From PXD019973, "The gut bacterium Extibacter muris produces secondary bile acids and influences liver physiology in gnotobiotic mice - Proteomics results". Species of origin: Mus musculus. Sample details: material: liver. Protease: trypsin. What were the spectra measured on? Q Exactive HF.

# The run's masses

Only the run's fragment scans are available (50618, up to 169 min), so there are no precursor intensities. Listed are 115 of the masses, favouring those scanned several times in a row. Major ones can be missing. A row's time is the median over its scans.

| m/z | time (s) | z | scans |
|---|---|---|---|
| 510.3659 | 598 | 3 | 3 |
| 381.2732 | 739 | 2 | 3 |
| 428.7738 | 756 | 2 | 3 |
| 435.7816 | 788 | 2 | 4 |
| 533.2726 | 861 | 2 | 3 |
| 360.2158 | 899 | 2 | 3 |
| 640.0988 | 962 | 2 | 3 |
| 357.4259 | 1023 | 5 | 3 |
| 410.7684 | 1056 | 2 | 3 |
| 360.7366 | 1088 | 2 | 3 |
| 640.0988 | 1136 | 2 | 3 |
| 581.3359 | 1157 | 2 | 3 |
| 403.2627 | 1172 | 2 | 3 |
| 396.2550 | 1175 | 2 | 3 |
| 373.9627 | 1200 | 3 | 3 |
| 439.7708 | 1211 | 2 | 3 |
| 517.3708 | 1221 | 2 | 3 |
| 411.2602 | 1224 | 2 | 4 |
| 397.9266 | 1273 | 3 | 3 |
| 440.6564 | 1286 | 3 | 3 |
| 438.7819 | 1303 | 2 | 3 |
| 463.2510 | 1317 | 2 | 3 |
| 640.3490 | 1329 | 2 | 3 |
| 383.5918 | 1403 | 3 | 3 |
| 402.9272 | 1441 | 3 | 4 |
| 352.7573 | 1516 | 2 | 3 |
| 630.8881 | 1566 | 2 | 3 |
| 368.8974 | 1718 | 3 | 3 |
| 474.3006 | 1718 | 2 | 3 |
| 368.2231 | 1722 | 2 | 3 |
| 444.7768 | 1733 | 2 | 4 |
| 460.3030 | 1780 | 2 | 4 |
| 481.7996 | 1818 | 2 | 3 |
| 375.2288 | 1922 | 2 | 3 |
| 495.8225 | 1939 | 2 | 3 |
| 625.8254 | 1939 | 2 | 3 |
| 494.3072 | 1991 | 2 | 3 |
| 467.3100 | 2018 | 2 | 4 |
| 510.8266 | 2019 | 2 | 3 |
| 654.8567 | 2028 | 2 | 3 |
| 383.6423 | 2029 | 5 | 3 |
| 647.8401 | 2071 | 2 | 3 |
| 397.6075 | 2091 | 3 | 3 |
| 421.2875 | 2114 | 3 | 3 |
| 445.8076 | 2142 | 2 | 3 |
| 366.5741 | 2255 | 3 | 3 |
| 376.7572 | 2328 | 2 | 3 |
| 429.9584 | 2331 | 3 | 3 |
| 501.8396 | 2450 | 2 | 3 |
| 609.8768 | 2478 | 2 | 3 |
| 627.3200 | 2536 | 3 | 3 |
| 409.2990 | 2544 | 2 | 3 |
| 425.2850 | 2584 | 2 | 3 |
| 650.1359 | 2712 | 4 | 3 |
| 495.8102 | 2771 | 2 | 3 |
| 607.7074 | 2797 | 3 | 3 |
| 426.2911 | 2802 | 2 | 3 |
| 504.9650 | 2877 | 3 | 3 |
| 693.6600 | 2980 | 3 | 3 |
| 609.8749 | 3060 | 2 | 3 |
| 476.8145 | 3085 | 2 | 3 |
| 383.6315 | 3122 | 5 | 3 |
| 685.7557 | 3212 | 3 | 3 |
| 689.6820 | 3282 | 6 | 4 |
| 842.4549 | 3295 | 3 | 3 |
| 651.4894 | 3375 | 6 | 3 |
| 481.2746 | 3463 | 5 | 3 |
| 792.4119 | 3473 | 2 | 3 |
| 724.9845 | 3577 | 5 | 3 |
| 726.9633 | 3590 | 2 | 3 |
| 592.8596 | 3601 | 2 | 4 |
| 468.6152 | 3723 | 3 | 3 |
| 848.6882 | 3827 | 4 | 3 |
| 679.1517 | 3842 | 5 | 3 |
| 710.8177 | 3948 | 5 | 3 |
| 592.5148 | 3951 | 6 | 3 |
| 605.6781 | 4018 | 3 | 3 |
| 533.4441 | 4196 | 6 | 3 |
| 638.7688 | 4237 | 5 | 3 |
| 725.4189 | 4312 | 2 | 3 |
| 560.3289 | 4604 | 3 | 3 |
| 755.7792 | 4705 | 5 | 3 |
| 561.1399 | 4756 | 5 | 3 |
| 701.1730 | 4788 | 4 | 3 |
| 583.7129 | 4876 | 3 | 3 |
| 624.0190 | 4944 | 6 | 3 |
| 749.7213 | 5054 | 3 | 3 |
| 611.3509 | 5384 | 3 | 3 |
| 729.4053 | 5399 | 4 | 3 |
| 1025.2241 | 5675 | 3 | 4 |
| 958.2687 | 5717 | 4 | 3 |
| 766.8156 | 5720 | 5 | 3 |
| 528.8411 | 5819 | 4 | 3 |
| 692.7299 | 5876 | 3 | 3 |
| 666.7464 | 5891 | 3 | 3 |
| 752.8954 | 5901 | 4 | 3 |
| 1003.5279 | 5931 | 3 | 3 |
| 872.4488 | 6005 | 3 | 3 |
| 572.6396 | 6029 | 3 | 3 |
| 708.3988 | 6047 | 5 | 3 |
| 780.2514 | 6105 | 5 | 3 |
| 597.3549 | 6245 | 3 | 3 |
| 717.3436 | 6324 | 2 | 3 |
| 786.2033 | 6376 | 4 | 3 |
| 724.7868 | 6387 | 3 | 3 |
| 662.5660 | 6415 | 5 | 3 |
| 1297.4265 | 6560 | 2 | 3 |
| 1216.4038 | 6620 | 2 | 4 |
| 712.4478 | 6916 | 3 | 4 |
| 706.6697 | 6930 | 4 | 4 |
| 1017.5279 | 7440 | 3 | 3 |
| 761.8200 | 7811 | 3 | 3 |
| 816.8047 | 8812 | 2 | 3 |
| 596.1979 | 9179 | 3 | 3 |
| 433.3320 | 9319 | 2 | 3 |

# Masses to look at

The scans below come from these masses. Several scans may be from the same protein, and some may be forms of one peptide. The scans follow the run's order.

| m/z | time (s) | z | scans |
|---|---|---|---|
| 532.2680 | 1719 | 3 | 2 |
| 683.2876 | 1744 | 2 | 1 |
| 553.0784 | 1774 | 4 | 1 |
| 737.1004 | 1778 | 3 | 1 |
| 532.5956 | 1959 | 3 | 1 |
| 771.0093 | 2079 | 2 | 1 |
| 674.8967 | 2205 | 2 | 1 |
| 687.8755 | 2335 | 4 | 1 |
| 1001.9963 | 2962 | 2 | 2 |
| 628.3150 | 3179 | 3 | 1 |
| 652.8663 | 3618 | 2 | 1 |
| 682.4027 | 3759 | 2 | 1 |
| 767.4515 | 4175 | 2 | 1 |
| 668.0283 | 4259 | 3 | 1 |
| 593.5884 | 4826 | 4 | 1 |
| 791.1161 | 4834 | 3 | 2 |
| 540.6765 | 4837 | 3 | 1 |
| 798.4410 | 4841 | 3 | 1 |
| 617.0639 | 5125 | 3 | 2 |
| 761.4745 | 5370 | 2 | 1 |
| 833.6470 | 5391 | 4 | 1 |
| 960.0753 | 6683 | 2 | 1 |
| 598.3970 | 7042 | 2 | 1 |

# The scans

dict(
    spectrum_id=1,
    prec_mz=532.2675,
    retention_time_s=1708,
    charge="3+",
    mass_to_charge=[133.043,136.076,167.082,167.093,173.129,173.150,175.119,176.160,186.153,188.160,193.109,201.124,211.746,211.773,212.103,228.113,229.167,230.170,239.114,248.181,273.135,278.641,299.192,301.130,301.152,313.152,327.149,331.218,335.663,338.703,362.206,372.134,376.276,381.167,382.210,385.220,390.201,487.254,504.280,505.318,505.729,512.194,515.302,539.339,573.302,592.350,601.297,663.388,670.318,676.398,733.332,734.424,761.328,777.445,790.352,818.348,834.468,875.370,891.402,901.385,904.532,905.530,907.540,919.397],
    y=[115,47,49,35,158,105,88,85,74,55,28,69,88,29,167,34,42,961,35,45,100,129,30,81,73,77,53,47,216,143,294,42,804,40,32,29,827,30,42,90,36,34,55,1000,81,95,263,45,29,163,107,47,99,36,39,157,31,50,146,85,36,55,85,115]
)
Best candidate: [+229.1629]-C[+57.0215]PNC[+57.0215]GTHYK[+229.1629], secure
Identified fragments: y_1 at 376.28 | y_2 at 539.34 | y_3 at 676.40 | y_3++ at 338.70 | y_4 at 777.45 | y_5 at 834.47 | b_1 at 390.20 | b_2 at 487.25 | b_3 at 601.30 | b_4 at 761.33 | b_5 at 818.35 | b_6 at 919.40 | b_6-H2O at 901.39 | a_1 at 362.21 | a_3 at 573.30 | a_4 at 733.33 | a_5 at 790.35 | a_6 at 891.40 | PN internal at 212.10 | TH internal at 239.11 | HY-CO internal at 273.14 | HY internal at 301.13 | PNC[+57.0215] internal at 372.13 | immonium C(cam) at 133.04 | immonium Y at 136.08 | whole tag at 230.17

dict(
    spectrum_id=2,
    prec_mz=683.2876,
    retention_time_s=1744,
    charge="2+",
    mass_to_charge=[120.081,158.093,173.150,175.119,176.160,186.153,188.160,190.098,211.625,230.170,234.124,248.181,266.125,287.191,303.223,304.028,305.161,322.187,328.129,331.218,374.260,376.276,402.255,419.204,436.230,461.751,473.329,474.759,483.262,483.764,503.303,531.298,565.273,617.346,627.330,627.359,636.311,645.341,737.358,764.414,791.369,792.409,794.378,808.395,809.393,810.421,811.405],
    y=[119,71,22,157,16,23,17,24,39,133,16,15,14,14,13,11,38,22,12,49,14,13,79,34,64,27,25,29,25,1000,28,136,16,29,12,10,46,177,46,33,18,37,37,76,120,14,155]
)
Best candidate: no peptide assigned

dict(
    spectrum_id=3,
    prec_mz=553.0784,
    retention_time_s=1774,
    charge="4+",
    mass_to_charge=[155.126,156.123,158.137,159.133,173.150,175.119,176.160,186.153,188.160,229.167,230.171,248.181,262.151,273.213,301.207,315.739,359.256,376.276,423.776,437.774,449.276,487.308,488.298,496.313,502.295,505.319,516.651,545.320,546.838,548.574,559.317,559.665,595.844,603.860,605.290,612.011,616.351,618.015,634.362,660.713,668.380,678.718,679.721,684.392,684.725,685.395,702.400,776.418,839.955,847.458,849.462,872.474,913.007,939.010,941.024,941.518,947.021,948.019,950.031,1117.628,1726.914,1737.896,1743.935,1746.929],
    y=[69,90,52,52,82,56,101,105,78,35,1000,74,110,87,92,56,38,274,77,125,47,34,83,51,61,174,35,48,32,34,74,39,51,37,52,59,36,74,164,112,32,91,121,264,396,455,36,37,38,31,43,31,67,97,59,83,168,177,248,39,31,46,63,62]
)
Best candidate: [+229.1629]-AK[+229.1629]SEENTK[+229.1629]EEK[+229.1629], secure
Identified fragments: y_1 at 376.28 | y_2 at 505.32 | y_3 at 634.36 | y_4++ at 496.31 | y_5++ at 546.84 | y_6++ at 603.86 | y_7++ at 668.38 | y_9++ at 776.42 | b_1 at 301.21 | b_4++ at 437.77 | b_5++ at 502.30 | b_6 at 1117.63 | b_6++ at 559.32 | b_10+++ at 612.01 | y_2-H2O at 487.31 | y_3-H2O at 616.35 | a_1 at 273.21 | prec-H2O++++ at 548.57 | ENTK[+229.1629] internal at 702.40 | whole tag at 230.17

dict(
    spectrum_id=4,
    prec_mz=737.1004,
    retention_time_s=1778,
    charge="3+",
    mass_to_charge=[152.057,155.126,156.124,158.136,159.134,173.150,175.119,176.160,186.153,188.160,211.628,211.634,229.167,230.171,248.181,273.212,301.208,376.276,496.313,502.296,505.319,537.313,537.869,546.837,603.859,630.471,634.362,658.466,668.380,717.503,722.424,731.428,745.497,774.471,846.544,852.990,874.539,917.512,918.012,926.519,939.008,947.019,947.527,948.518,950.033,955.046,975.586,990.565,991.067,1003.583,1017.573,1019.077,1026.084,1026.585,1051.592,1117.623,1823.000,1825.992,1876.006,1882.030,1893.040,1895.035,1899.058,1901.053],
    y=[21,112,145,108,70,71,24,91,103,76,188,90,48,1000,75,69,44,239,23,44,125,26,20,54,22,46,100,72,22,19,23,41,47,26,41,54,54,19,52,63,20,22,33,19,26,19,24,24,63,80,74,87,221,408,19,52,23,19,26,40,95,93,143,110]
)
Same neutral mass as scan 3, at another charge and at about the same time. The peaks in common include that scan's b_6, y_1, y_2, y_3, y_4++, y_5++, y_6++ and y_7++.
Best candidate: [+229.1629]-AK[+229.1629]SEENTK[+229.1629]EEK[+229.1629], secure
Identified fragments: y_1 at 376.28 | y_2 at 505.32 | y_3 at 634.36 | y_4++ at 496.31 | y_5++ at 546.84 | y_6++ at 603.86 | y_7++ at 668.38 | y_10++ at 955.05 | b_1 at 301.21 | b_2 at 658.47 | b_3 at 745.50 | b_4 at 874.54 | b_5 at 1003.58 | b_5++ at 502.30 | b_6 at 1117.62 | b_9++ at 852.99 | b_10++ at 917.51 | a_1 at 273.21 | a_2 at 630.47 | a_3 at 717.50 | a_4 at 846.54 | a_5 at 975.59 | prec-NH3+++ at 731.43 | whole tag at 230.17

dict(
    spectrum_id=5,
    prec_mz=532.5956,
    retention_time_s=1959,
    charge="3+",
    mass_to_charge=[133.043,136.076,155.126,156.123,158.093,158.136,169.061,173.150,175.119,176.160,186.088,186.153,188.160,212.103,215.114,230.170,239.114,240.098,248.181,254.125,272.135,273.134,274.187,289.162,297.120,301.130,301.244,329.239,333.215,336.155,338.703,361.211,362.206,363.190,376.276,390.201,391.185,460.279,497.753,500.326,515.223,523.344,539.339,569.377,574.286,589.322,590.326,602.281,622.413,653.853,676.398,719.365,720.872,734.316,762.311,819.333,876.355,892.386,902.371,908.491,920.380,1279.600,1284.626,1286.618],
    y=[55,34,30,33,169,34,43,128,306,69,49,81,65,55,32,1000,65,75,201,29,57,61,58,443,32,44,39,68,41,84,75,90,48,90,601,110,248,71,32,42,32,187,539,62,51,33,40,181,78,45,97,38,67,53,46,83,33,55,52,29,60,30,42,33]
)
Relative to scan 1, the neutral mass is about 0.98 Da heavier. The peaks in common include that scan's b_1, y_1, y_2, y_3 and y_3++. Moved by the same mass: scan 1's b_3 to 602.28, b_4 to 762.31, b_5 to 819.33, b_6 to 920.38.
Best candidate: [+229.1629]-C[+57.0215]PN[+0.9840]C[+57.0215]GTHYK[+229.1629], secure
Identified fragments: y_1 at 376.28 | y_2 at 539.34 | y_3 at 676.40 | y_3++ at 338.70 | y_6++ at 497.75 | b_1 at 390.20 | b_3 at 602.28 | b_4 at 762.31 | b_5 at 819.33 | b_6 at 920.38 | b_6-H2O at 902.37 | a_1 at 362.21 | a_3 at 574.29 | a_4 at 734.32 | a_6 at 892.39 | immonium C(cam) at 133.04 | immonium Y at 136.08 | whole tag at 230.17

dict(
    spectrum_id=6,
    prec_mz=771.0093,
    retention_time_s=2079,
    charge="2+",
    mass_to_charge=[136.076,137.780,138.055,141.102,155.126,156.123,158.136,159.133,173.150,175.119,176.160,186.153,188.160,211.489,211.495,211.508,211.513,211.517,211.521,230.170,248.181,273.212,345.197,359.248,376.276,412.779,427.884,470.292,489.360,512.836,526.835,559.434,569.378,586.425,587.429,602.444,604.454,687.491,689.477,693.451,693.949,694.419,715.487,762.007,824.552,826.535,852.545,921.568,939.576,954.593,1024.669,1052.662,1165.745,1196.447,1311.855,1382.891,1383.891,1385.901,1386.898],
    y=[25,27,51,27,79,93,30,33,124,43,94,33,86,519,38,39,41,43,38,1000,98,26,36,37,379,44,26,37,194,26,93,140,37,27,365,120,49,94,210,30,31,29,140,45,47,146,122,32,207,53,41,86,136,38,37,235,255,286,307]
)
Best candidate: [+229.1629]-K[+229.1629]QHSLLK[+229.1629], secure
Identified fragments: y_1 at 376.28 | y_2 at 489.36 | y_3 at 602.44 | y_4 at 689.48 | y_5 at 826.54 | y_6 at 954.59 | b_1 at 587.43 | b_2 at 715.49 | b_3 at 852.55 | b_4 at 939.58 | b_4++ at 470.29 | b_5 at 1052.66 | b_5++ at 526.84 | b_6 at 1165.75 | y_1-NH3 at 359.25 | b_4-H2O at 921.57 | a_1 at 559.43 | a_2 at 687.49 | a_3 at 824.55 | a_5 at 1024.67 | prec-H2O++ at 762.01 | whole tag at 230.17

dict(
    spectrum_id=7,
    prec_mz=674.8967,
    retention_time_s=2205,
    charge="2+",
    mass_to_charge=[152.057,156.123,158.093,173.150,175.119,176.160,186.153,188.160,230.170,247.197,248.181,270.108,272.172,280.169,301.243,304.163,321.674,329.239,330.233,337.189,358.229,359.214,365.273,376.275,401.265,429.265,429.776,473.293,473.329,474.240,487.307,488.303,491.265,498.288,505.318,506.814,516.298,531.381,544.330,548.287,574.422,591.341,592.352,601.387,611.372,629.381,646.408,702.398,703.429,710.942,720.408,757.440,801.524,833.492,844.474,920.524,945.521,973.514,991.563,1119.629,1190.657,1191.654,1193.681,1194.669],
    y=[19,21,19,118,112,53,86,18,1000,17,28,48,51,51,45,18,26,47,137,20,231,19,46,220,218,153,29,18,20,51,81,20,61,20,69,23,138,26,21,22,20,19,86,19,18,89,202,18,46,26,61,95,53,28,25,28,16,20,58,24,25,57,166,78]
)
Best candidate: [+229.1629]-QASLQSEK[+229.1629], secure
Identified fragments: y_1 at 376.28 | y_2 at 505.32 | y_3 at 592.35 | y_4 at 720.41 | y_5 at 833.49 | y_6 at 920.52 | y_7 at 991.56 | b_1 at 358.23 | b_2 at 429.27 | b_3 at 516.30 | b_4 at 629.38 | b_5 at 757.44 | b_6 at 844.47 | b_7 at 973.51 | y_2-H2O at 487.31 | y_4-H2O at 702.40 | b_3-H2O at 498.29 | b_4-H2O at 611.37 | a_1 at 330.23 | a_3 at 488.30 | a_4 at 601.39 | a_7 at 945.52 | whole tag at 230.17

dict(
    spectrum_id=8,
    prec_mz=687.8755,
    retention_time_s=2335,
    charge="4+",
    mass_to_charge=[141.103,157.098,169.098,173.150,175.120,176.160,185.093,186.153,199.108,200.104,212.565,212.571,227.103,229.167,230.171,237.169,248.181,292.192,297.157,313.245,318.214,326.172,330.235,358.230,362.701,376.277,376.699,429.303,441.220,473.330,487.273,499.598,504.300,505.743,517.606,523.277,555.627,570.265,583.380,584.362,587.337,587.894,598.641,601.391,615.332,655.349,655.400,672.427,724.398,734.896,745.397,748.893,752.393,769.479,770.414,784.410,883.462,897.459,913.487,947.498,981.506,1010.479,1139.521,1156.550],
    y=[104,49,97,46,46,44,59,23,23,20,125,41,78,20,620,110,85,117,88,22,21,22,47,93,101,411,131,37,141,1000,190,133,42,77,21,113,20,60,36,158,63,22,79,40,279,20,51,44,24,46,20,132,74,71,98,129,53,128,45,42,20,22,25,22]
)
Best candidate: [+229.1629]-QEQHEEEK[+229.1629]APEVSPAQPK[+229.1629], secure
Identified fragments: y_1 at 376.28 | y_2 at 473.33 | y_2++ at 237.17 | y_3 at 601.39 | y_4 at 672.43 | y_5 at 769.48 | b_1 at 358.23 | b_2 at 487.27 | b_3 at 615.33 | b_4 at 752.39 | b_4++ at 376.70 | b_5++ at 441.22 | b_6 at 1010.48 | b_6++ at 505.74 | b_7 at 1139.52 | b_7++ at 570.27 | b_8++ at 748.89 | b_8+++ at 499.60 | b_9++ at 784.41 | b_9+++ at 523.28 | b_10+++ at 555.63 | b_11++ at 897.46 | b_11+++ at 598.64 | y_3-H2O at 583.38 | y_3-NH3 at 584.36 | y_4-NH3 at 655.40 | b_13-H2O++ at 981.51 | a_1 at 330.24 | a_3 at 587.34 | a_4 at 724.40 | AP-CO internal at 141.10 | SP-CO internal at 157.10 | AP internal at 169.10 | SP internal at 185.09 | PE-CO internal at 199.11 | AQ internal at 200.10 | PE internal at 227.10 | PAQ internal at 297.16 | PEV internal at 326.17 | K[+229.1629]A internal at 429.30 | EEEK[+229.1629] internal at 745.40 | whole tag at 230.17

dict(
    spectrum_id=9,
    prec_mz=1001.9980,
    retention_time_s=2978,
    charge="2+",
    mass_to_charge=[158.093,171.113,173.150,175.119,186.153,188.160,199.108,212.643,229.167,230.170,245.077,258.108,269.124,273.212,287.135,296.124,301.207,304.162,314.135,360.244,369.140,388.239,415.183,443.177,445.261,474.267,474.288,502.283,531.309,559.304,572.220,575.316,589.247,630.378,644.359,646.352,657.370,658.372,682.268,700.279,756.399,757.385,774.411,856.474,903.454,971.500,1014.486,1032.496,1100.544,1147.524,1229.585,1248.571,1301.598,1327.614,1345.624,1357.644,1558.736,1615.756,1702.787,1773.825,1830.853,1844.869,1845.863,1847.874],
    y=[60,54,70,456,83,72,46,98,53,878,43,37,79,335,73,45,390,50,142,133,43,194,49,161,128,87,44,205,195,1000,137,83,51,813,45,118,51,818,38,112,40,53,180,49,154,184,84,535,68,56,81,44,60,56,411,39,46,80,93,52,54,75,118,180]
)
Best candidate: [+229.1629]-ASGGGVPTDEEQATGLER, secure
Identified fragments: y_1 at 175.12 | y_2 at 304.16 | y_4 at 474.27 | y_5 at 575.32 | y_6 at 646.35 | y_7 at 774.41 | y_8 at 903.45 | y_9 at 1032.50 | y_10 at 1147.52 | y_11 at 1248.57 | y_12 at 1345.62 | y_15 at 1558.74 | y_16 at 1615.76 | y_17 at 1702.79 | b_1 at 301.21 | b_2 at 388.24 | b_3 at 445.26 | b_4 at 502.28 | b_5 at 559.30 | b_6 at 658.37 | b_8 at 856.47 | b_9 at 971.50 | b_10 at 1100.54 | b_11 at 1229.59 | b_12 at 1357.64 | y_1-NH3 at 158.09 | y_2-NH3 at 287.14 | y_7-H2O at 756.40 | y_7-NH3 at 757.39 | y_9-H2O at 1014.49 | y_12-H2O at 1327.61 | a_1 at 273.21 | a_2 at 360.24 | a_4 at 474.29 | a_5 at 531.31 | a_6 at 630.38 | GL internal at 171.11 | PT internal at 199.11 | DE internal at 245.08 | EQ internal at 258.11 | PTD-H2O internal at 296.12 | PTD internal at 314.14 | PTDE internal at 443.18 | PTDEE internal at 572.22 | PTDEEQ internal at 700.28 | whole tag at 230.17

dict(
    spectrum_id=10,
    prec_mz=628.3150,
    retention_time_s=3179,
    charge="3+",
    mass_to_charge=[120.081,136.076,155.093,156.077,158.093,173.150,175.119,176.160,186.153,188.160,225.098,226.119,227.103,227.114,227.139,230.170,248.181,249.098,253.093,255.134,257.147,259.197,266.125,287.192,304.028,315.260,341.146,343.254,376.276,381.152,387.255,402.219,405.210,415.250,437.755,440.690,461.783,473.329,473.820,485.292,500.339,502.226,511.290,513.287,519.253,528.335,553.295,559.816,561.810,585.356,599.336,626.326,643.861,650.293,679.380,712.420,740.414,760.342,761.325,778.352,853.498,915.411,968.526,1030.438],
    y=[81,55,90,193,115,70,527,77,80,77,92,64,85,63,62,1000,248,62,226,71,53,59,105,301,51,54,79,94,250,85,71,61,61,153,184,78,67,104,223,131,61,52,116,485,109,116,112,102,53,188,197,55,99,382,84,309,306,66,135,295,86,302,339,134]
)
Best candidate: [+229.1629]-GPENLLDHQMNTER, secure
Identified fragments: y_1 at 175.12 | y_3 at 405.21 | y_4 at 519.25 | y_5 at 650.29 | y_6 at 778.35 | y_7 at 915.41 | y_8 at 1030.44 | b_1 at 287.19 | b_3 at 513.29 | b_5 at 740.41 | b_6 at 853.50 | b_7 at 968.53 | b_8++ at 553.30 | y_1-NH3 at 158.09 | y_4-NH3 at 502.23 | y_6-H2O at 760.34 | y_6-NH3 at 761.33 | a_1 at 259.20 | a_3 at 485.29 | a_5 at 712.42 | DH-CO internal at 225.10 | PE internal at 227.10 | DH internal at 253.09 | HQ internal at 266.13 | PEN internal at 341.15 | DHQ internal at 381.15 | whole tag at 230.17

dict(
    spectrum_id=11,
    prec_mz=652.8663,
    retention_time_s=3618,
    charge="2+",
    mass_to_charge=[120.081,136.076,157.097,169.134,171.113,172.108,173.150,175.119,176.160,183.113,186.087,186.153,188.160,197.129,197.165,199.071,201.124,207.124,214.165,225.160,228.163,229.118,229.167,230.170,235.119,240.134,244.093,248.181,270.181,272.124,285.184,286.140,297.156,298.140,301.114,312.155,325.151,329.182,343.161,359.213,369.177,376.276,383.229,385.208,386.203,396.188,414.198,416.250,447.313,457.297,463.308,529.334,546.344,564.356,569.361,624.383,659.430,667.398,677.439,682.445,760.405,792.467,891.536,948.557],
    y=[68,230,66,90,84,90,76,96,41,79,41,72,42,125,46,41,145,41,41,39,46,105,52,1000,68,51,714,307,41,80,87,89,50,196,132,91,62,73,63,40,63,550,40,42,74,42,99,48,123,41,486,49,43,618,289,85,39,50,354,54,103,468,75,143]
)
Best candidate: AGDLGVDLTSK[+229.1629], secure
Identified fragments: y_1 at 376.28 | y_2 at 463.31 | y_3 at 564.36 | y_4 at 677.44 | y_5 at 792.47 | y_6 at 891.54 | y_7 at 948.56 | b_3 at 244.09 | b_5 at 414.20 | y_3-H2O at 546.34 | y_4-H2O at 659.43 | b_5-H2O at 396.19 | a_5 at 386.20 | GV internal at 157.10 | LG internal at 171.11 | DL-CO internal at 201.12 | DL internal at 229.12 | LGV internal at 270.18 | GVD internal at 272.12 | GDL internal at 286.14 | GDLG internal at 343.16 | DLGV internal at 385.21 | whole tag at 230.17

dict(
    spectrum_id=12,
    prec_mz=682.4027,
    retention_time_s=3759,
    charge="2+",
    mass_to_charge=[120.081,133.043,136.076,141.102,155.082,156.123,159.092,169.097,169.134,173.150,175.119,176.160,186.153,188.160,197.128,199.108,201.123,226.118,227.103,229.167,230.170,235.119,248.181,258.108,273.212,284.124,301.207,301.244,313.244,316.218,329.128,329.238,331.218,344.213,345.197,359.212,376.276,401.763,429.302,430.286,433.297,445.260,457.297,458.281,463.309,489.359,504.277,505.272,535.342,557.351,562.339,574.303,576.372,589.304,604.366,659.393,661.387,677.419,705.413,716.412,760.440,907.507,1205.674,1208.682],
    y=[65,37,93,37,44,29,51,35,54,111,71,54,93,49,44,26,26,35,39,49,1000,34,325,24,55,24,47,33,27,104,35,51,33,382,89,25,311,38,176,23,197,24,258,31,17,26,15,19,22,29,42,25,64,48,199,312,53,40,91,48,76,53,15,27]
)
Best candidate: [+229.1629]-NLFTPEGK[+229.1629], secure
Identified fragments: y_1 at 376.28 | y_2 at 433.30 | y_3 at 562.34 | y_4 at 659.39 | y_5 at 760.44 | y_6 at 907.51 | b_1 at 344.21 | b_2 at 457.30 | b_3 at 604.37 | b_4 at 705.41 | a_1 at 316.22 | a_2 at 429.30 | a_3 at 576.37 | a_4 at 677.42 | TP internal at 199.11 | PE internal at 227.10 | PEG internal at 284.12 | immonium F at 120.08 | whole tag at 230.17

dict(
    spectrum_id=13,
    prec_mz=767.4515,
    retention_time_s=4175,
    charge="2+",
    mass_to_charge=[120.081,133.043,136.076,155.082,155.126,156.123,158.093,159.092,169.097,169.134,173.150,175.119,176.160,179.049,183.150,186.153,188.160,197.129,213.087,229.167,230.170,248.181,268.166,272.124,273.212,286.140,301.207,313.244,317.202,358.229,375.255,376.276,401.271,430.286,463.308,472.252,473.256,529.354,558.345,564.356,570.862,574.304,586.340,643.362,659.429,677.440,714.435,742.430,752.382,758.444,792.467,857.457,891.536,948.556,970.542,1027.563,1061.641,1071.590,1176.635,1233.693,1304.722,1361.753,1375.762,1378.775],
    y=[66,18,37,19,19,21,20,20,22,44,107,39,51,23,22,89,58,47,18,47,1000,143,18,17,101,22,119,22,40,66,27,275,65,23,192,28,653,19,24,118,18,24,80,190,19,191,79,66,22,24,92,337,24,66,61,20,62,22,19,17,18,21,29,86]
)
Relative to scan 11, this peptide measures about 229.17 Da heavier. Recurring here: scan 11's y_1, y_2, y_3, y_4, y_5, y_6 and y_7. Moved by the same mass: that scan's b_3 to 473.26, b_5 to 643.36.
Best candidate: [+229.1629]-AGDLGVDLTSK[+229.1629], secure
Identified fragments: y_1 at 376.28 | y_2 at 463.31 | y_3 at 564.36 | y_4 at 677.44 | y_5 at 792.47 | y_6 at 891.54 | y_7 at 948.56 | y_8 at 1061.64 | y_10 at 1233.69 | b_1 at 301.21 | b_2 at 358.23 | b_3 at 473.26 | b_4 at 586.34 | b_5 at 643.36 | b_6 at 742.43 | b_7 at 857.46 | b_8 at 970.54 | b_9 at 1071.59 | y_4-H2O at 659.43 | a_1 at 273.21 | a_4 at 558.35 | a_6 at 714.44 | prec-H2O++ at 758.44 | GVD internal at 272.12 | GDL internal at 286.14 | whole tag at 230.17

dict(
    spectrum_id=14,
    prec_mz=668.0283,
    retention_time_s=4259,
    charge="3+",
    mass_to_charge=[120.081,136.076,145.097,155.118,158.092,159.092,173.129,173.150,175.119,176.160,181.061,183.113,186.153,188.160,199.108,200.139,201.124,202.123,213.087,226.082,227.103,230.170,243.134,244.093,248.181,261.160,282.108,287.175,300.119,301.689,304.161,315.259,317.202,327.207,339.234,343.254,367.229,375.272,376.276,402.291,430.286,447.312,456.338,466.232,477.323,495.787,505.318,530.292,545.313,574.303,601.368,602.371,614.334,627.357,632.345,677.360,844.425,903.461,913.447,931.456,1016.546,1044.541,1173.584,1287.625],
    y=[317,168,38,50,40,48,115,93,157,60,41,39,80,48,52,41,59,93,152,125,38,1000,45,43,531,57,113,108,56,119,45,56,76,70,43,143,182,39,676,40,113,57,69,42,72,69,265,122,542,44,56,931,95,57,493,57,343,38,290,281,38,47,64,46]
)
Best candidate: [+229.1629]-SIDSPDSLENIPEK[+229.1629], secure
Identified fragments: y_1 at 376.28 | y_2 at 505.32 | y_3 at 602.37 | y_3++ at 301.69 | b_1 at 317.20 | b_2 at 430.29 | b_3 at 545.31 | b_4 at 632.35 | b_6 at 844.43 | b_7 at 931.46 | b_8 at 1044.54 | b_9 at 1173.58 | b_10 at 1287.63 | y_10-NH3++ at 677.36 | b_4-H2O at 614.33 | b_7-H2O at 913.45 | a_2 at 402.29 | a_7 at 903.46 | a_8 at 1016.55 | SL-CO internal at 173.13 | SL-H2O internal at 183.11 | PE-CO internal at 199.11 | SL internal at 201.12 | PD internal at 213.09 | EN-H2O internal at 226.08 | PE internal at 227.10 | LE internal at 243.13 | EN internal at 244.09 | DSP-H2O internal at 282.11 | DSP internal at 300.12 | whole tag at 230.17

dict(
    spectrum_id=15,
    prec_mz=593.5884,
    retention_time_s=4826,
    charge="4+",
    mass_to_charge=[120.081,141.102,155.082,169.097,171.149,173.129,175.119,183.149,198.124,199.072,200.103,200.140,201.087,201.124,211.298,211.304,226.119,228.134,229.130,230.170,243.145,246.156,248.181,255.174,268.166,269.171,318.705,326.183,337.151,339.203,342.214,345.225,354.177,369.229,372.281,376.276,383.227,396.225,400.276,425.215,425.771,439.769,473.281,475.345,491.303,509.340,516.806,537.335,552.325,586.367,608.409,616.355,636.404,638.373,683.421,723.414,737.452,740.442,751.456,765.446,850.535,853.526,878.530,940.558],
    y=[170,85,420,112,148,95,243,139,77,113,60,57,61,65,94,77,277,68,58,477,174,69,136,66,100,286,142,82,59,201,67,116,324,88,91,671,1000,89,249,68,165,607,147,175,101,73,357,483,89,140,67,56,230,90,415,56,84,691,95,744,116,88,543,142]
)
Best candidate: [+229.1629]-GIHVEIPGAQAESLGPLQVAR, secure
Identified fragments: y_1 at 175.12 | y_2 at 246.16 | y_3 at 345.23 | y_4 at 473.28 | y_5 at 586.37 | y_6 at 683.42 | y_6++ at 342.21 | y_7 at 740.44 | y_8 at 853.53 | y_9 at 940.56 | b_2 at 400.28 | b_3 at 537.34 | b_3++ at 269.17 | b_4 at 636.40 | b_4++ at 318.71 | b_5 at 765.45 | b_5++ at 383.23 | b_6 at 878.53 | b_6++ at 439.77 | b_8++ at 516.81 | b_9++ at 552.33 | b_10++ at 616.36 | y_2-NH3 at 229.13 | y_7-NH3 at 723.41 | a_2 at 372.28 | a_3 at 509.34 | a_4 at 608.41 | a_5 at 737.45 | a_6 at 850.54 | PG internal at 155.08 | SL-CO internal at 173.13 | AQ internal at 200.10 | QV-CO internal at 200.14 | AE internal at 201.09 | SL internal at 201.12 | PGA internal at 226.12 | QV internal at 228.13 | IPG internal at 268.17 | PLQ internal at 339.20 | PGAQ internal at 354.18 | GPLQ internal at 396.23 | PGAQA internal at 425.22 | whole tag at 230.17

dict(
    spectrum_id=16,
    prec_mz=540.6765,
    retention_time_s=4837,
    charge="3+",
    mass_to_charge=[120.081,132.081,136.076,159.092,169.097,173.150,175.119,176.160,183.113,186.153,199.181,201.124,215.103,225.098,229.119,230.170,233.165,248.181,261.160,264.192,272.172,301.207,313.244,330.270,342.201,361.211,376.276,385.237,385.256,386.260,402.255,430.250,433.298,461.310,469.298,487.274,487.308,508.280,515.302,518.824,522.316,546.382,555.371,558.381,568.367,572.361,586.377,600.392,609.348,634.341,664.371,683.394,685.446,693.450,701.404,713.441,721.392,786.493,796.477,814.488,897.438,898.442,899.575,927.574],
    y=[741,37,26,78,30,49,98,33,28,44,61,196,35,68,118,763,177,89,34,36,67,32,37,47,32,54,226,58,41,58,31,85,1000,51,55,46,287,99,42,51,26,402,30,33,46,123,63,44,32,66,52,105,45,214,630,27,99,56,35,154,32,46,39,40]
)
Best candidate: EK[+229.1629]VDLLFLGK[+229.1629], secure
Identified fragments: y_1 at 376.28 | y_2 at 433.30 | y_3 at 546.38 | y_4 at 693.45 | b_2 at 487.31 | b_3 at 586.38 | b_4 at 701.40 | b_5 at 814.49 | b_6 at 927.57 | b_2-H2O at 469.30 | b_3-H2O at 568.37 | b_4-H2O at 683.39 | b_4-H2O++ at 342.20 | b_5-H2O at 796.48 | a_3 at 558.38 | a_5 at 786.49 | a_6 at 899.58 | DL-CO internal at 201.12 | VD internal at 215.10 | DL internal at 229.12 | LF-CO internal at 233.17 | LF internal at 261.16 | K[+229.1629]VD internal at 572.36 | K[+229.1629]VDL internal at 685.45 | immonium F at 120.08 | whole tag at 230.17

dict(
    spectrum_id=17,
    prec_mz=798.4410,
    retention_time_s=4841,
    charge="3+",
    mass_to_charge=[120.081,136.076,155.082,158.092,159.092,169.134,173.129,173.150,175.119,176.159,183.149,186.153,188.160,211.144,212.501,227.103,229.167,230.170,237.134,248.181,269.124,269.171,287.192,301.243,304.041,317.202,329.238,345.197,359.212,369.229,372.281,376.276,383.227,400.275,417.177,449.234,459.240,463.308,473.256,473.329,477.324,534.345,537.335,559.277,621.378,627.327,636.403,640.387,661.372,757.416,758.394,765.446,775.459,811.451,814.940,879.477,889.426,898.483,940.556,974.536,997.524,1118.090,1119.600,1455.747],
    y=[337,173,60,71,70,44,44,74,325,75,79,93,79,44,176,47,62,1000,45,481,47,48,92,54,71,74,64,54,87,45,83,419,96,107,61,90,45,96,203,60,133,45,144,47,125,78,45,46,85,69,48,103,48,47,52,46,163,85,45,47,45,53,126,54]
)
Best candidate: [+229.1629]-GIHVEIPGAQAESLGPLQVAR plus a sodium ion in place of a proton (+21.982 Da), site not determined, uncertain
Identified fragments: y_1 at 175.12 | y_9 at 940.56 | y_15++ at 758.39 | y_16++ at 814.94 | y_19++ at 997.52 | b_1 at 287.19 | b_2 at 400.28 | b_3 at 537.34 | b_3++ at 269.17 | b_4 at 636.40 | b_5 at 765.45 | b_5++ at 383.23 | y_1-NH3 at 158.09 | a_2 at 372.28 | whole tag at 230.17

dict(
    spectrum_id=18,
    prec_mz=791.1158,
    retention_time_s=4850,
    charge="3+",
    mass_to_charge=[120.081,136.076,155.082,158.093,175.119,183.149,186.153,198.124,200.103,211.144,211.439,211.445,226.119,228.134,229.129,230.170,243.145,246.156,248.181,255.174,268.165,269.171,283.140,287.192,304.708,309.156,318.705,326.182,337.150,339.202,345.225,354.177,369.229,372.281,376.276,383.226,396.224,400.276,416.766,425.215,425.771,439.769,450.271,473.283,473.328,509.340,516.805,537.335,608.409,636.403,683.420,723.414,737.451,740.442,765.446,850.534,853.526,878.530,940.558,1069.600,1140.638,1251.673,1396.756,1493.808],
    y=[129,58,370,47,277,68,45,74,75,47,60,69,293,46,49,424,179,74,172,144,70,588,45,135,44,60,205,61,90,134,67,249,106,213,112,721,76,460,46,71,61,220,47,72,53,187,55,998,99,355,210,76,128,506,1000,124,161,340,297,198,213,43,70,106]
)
The same neutral mass as scan 15, in a different charge state and at about the same time. The peaks in common include scan 15's y_1, y_2, y_3, y_4, y_6, y_7, y_8 and y_9.
Best candidate: [+229.1629]-GIHVEIPGAQAESLGPLQVAR, secure
Identified fragments: y_1 at 175.12 | y_2 at 246.16 | y_3 at 345.23 | y_4 at 473.28 | y_6 at 683.42 | y_7 at 740.44 | y_8 at 853.53 | y_9 at 940.56 | y_10 at 1069.60 | y_11 at 1140.64 | y_14 at 1396.76 | y_15 at 1493.81 | b_1 at 287.19 | b_2 at 400.28 | b_3 at 537.34 | b_3++ at 269.17 | b_4 at 636.40 | b_4++ at 318.71 | b_5 at 765.45 | b_5++ at 383.23 | b_6 at 878.53 | b_6++ at 439.77 | b_8++ at 516.81 | y_1-NH3 at 158.09 | y_2-NH3 at 229.13 | y_7-NH3 at 723.41 | y_12-NH3 at 1251.67 | a_2 at 372.28 | a_3 at 509.34 | a_4 at 608.41 | a_5 at 737.45 | a_6 at 850.53 | PG internal at 155.08 | IP-CO internal at 183.15 | AQ internal at 200.10 | IP internal at 211.14 | PGA internal at 226.12 | QV internal at 228.13 | IPG internal at 268.17 | PLQ internal at 339.20 | PGAQ internal at 354.18 | GPLQ internal at 396.22 | PGAQA internal at 425.22 | whole tag at 230.17

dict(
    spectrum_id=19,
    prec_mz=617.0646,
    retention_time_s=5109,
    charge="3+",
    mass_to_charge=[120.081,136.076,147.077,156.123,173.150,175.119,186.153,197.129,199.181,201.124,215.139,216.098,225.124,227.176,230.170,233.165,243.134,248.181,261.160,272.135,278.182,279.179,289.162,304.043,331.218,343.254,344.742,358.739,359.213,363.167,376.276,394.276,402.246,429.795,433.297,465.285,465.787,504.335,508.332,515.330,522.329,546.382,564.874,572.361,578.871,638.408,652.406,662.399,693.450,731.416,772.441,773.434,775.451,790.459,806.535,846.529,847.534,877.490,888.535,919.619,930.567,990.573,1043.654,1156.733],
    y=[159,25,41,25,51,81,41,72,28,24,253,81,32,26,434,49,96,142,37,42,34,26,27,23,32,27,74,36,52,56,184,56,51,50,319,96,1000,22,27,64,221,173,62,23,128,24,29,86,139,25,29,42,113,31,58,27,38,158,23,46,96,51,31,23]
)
Against scan 16, this peptide measures about 229.16 Da heavier. Shared peaks include scan 16's y_1, y_2, y_3 and y_4. Moved by the same mass: that scan's b_4 to 930.57, b_5 to 1043.65, b_6 to 1156.73.
Best candidate: [+229.1629]-EK[+229.1629]VDLLFLGK[+229.1629], secure
Identified fragments: y_1 at 376.28 | y_2 at 433.30 | y_3 at 546.38 | y_4 at 693.45 | y_5 at 806.54 | y_6 at 919.62 | b_1 at 359.21 | b_2++ at 358.74 | b_4 at 930.57 | b_4++ at 465.79 | b_5 at 1043.65 | b_5++ at 522.33 | b_6 at 1156.73 | b_6++ at 578.87 | b_7++ at 652.41 | a_1 at 331.22 | LL-CO internal at 199.18 | LL internal at 227.18 | LF-CO internal at 233.17 | LF internal at 261.16 | K[+229.1629]VD internal at 572.36 | immonium F at 120.08 | whole tag at 230.17

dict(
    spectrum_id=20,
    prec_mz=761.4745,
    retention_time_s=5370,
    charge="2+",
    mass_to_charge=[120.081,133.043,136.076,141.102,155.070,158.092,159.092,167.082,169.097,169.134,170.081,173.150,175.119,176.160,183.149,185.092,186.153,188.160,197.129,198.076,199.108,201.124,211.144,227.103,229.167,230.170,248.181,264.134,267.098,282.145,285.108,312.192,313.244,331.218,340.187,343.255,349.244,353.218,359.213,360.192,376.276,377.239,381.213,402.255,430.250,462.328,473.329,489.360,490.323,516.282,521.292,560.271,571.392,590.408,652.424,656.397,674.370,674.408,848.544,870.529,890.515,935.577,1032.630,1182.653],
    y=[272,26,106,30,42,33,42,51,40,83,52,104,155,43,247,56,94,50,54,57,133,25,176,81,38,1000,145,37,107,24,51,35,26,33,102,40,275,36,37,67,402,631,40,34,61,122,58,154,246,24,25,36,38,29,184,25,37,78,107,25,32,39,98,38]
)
Best candidate: [+229.1629]-FLPSPVYLK[+229.1629], secure
Identified fragments: y_1 at 376.28 | y_2 at 489.36 | y_3 at 652.42 | y_5 at 848.54 | y_6 at 935.58 | y_7 at 1032.63 | b_1 at 377.24 | b_2 at 490.32 | b_4 at 674.41 | b_6 at 870.53 | b_4-H2O at 656.40 | a_1 at 349.24 | a_2 at 462.33 | PS-H2O internal at 167.08 | PV-CO internal at 169.13 | LP-CO internal at 183.15 | PS internal at 185.09 | PV internal at 197.13 | LP internal at 211.14 | PSP-H2O internal at 264.13 | PSP internal at 282.15 | PVY internal at 360.19 | PSPV internal at 381.21 | immonium F at 120.08 | immonium Y at 136.08 | whole tag at 230.17

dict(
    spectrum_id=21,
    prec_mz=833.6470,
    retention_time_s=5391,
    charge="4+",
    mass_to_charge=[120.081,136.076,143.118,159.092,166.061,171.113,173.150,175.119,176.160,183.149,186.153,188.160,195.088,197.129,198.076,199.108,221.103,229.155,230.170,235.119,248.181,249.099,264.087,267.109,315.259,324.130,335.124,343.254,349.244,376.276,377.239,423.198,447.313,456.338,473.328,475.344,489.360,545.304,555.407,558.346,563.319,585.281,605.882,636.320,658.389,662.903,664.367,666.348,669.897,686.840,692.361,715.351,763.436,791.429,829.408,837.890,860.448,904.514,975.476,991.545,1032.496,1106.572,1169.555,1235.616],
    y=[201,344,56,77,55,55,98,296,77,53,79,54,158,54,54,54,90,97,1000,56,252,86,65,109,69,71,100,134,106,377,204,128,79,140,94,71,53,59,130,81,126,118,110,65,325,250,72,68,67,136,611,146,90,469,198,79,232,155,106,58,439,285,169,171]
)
Best candidate: [+229.1629]-FWEVISDEHGIDPTGSYHGDSDLQLER, secure
Identified fragments: y_1 at 175.12 | y_4 at 545.30 | y_5 at 658.39 | y_7 at 860.45 | y_8 at 975.48 | y_9 at 1032.50 | y_10 at 1169.56 | y_10++ at 585.28 | y_15++ at 837.89 | b_1 at 377.24 | b_2 at 563.32 | b_3 at 692.36 | b_4 at 791.43 | b_5 at 904.51 | b_6 at 991.55 | b_7 at 1106.57 | b_8 at 1235.62 | b_9++ at 686.84 | b_10++ at 715.35 | b_12++ at 829.41 | a_1 at 349.24 | a_3 at 664.37 | a_4 at 763.44 | GI-CO internal at 143.12 | GI internal at 171.11 | HG internal at 195.09 | PT internal at 199.11 | EH-H2O internal at 249.10 | EH internal at 267.11 | EHG internal at 324.13 | HGID internal at 423.20 | immonium F at 120.08 | immonium Y at 136.08 | immonium W at 159.09 | whole tag at 230.17

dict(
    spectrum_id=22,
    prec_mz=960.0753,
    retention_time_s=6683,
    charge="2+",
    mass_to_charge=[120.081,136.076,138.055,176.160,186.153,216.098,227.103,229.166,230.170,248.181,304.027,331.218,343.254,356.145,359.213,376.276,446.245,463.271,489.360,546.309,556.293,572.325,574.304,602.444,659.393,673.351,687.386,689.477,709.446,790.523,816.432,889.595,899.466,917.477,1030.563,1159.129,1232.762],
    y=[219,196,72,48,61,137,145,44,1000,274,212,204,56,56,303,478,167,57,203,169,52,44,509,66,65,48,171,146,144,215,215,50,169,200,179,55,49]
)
Best candidate: [+229.1629]-ESQIETLVTSLLK[+229.1629], secure
Identified fragments: y_1 at 376.28 | y_2 at 489.36 | y_3 at 602.44 | y_4 at 689.48 | y_5 at 790.52 | y_6 at 889.60 | y_9 at 1232.76 | b_1 at 359.21 | b_2 at 446.25 | b_3 at 574.30 | b_4 at 687.39 | b_5 at 816.43 | b_6 at 917.48 | b_7 at 1030.56 | b_3-H2O at 556.29 | b_6-H2O at 899.47 | a_1 at 331.22 | a_3 at 546.31 | a_4 at 659.39 | SQ internal at 216.10 | whole tag at 230.17

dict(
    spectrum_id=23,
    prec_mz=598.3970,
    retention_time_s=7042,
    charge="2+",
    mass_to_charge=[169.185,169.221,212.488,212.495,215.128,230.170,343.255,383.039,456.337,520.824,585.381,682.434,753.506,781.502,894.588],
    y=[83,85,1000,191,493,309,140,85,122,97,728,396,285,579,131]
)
Best candidate: [+229.1629]-LLEPVLLLG, secure
Identified fragments: b_1 at 343.26 | b_2 at 456.34 | b_3 at 585.38 | b_4 at 682.43 | b_5 at 781.50 | b_6 at 894.59 | a_5 at 753.51 | whole tag at 230.17

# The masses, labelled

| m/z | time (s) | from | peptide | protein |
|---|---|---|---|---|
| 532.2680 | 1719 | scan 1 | [+229.1629]-C[+57.0215]PNC[+57.0215]GTHYK[+229.1629] | Cox5b |
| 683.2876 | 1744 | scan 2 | no label | - |
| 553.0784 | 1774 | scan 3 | [+229.1629]-AK[+229.1629]SEENTK[+229.1629]EEK[+229.1629] | St13 |
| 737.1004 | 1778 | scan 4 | [+229.1629]-AK[+229.1629]SEENTK[+229.1629]EEK[+229.1629] | St13 |
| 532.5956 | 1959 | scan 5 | [+229.1629]-C[+57.0215]PN[+0.9840]C[+57.0215]GTHYK[+229.1629] | Cox5b |
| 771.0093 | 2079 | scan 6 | [+229.1629]-K[+229.1629]QHSLLK[+229.1629] | Rps15 |
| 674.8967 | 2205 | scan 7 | [+229.1629]-QASLQSEK[+229.1629] | Mia2 |
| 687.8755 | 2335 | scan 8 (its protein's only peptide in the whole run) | [+229.1629]-QEQHEEEK[+229.1629]APEVSPAQPK[+229.1629] | Prrc2c (rests on one peptide) |
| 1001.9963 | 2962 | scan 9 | [+229.1629]-ASGGGVPTDEEQATGLER | Cox5b |
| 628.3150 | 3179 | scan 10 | [+229.1629]-GPENLLDHQMNTER | Mia2 |
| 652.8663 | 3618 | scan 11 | AGDLGVDLTSK[+229.1629] | Etfb |
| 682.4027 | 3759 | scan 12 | [+229.1629]-NLFTPEGK[+229.1629] | Slc25a20 |
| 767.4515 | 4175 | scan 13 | [+229.1629]-AGDLGVDLTSK[+229.1629] | Etfb |
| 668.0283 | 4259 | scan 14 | [+229.1629]-SIDSPDSLENIPEK[+229.1629] | Rhoa (or a close relative) |
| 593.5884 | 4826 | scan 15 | [+229.1629]-GIHVEIPGAQAESLGPLQVAR | Etfb |
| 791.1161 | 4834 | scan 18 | [+229.1629]-GIHVEIPGAQAESLGPLQVAR | Etfb |
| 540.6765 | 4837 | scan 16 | EK[+229.1629]VDLLFLGK[+229.1629] | Etfb |
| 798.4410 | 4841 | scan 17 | [+229.1629]-GIHVEIPGAQAESLGPLQVAR and a sodium ion in place of a proton (+21.982 Da), position not fixed by the fragments (only a guess) | Etfb, if the peptide is right |
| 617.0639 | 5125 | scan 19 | [+229.1629]-EK[+229.1629]VDLLFLGK[+229.1629] | Etfb |
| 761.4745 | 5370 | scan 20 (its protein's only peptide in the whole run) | [+229.1629]-FLPSPVYLK[+229.1629] | Gstm6 (rests on one peptide) |
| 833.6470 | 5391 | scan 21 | [+229.1629]-FWEVISDEHGIDPTGSYHGDSDLQLER | Tubb2a (or a close relative) |
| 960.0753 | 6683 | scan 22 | [+229.1629]-ESQIETLVTSLLK[+229.1629] | Mia2 |
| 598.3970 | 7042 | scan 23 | [+229.1629]-LLEPVLLLG | Rps16 |

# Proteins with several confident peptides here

- Scans 1, 5 and 9: 2 peptides of Cytochrome c oxidase subunit 5B, mitochondrial (Cox5b, P19536). These scans cover residues 31-48 and 112-120 of its 128 residues.
- Scans 7, 10 and 22: 3 peptides of Melanoma inhibitory activity protein 2 (Mia2, Q91ZV0). These scans cover residues 858-870, 956-963 and 1156-1169 of its 1396 residues.
- Scans 11, 13, 15, 16, 18 and 19: 3 peptides of Electron transfer flavoprotein subunit beta (Etfb, Q9DCW4). These scans cover residues 86-106, 115-124 and 211-221 of its 255 residues. Scan 17 may belong here too.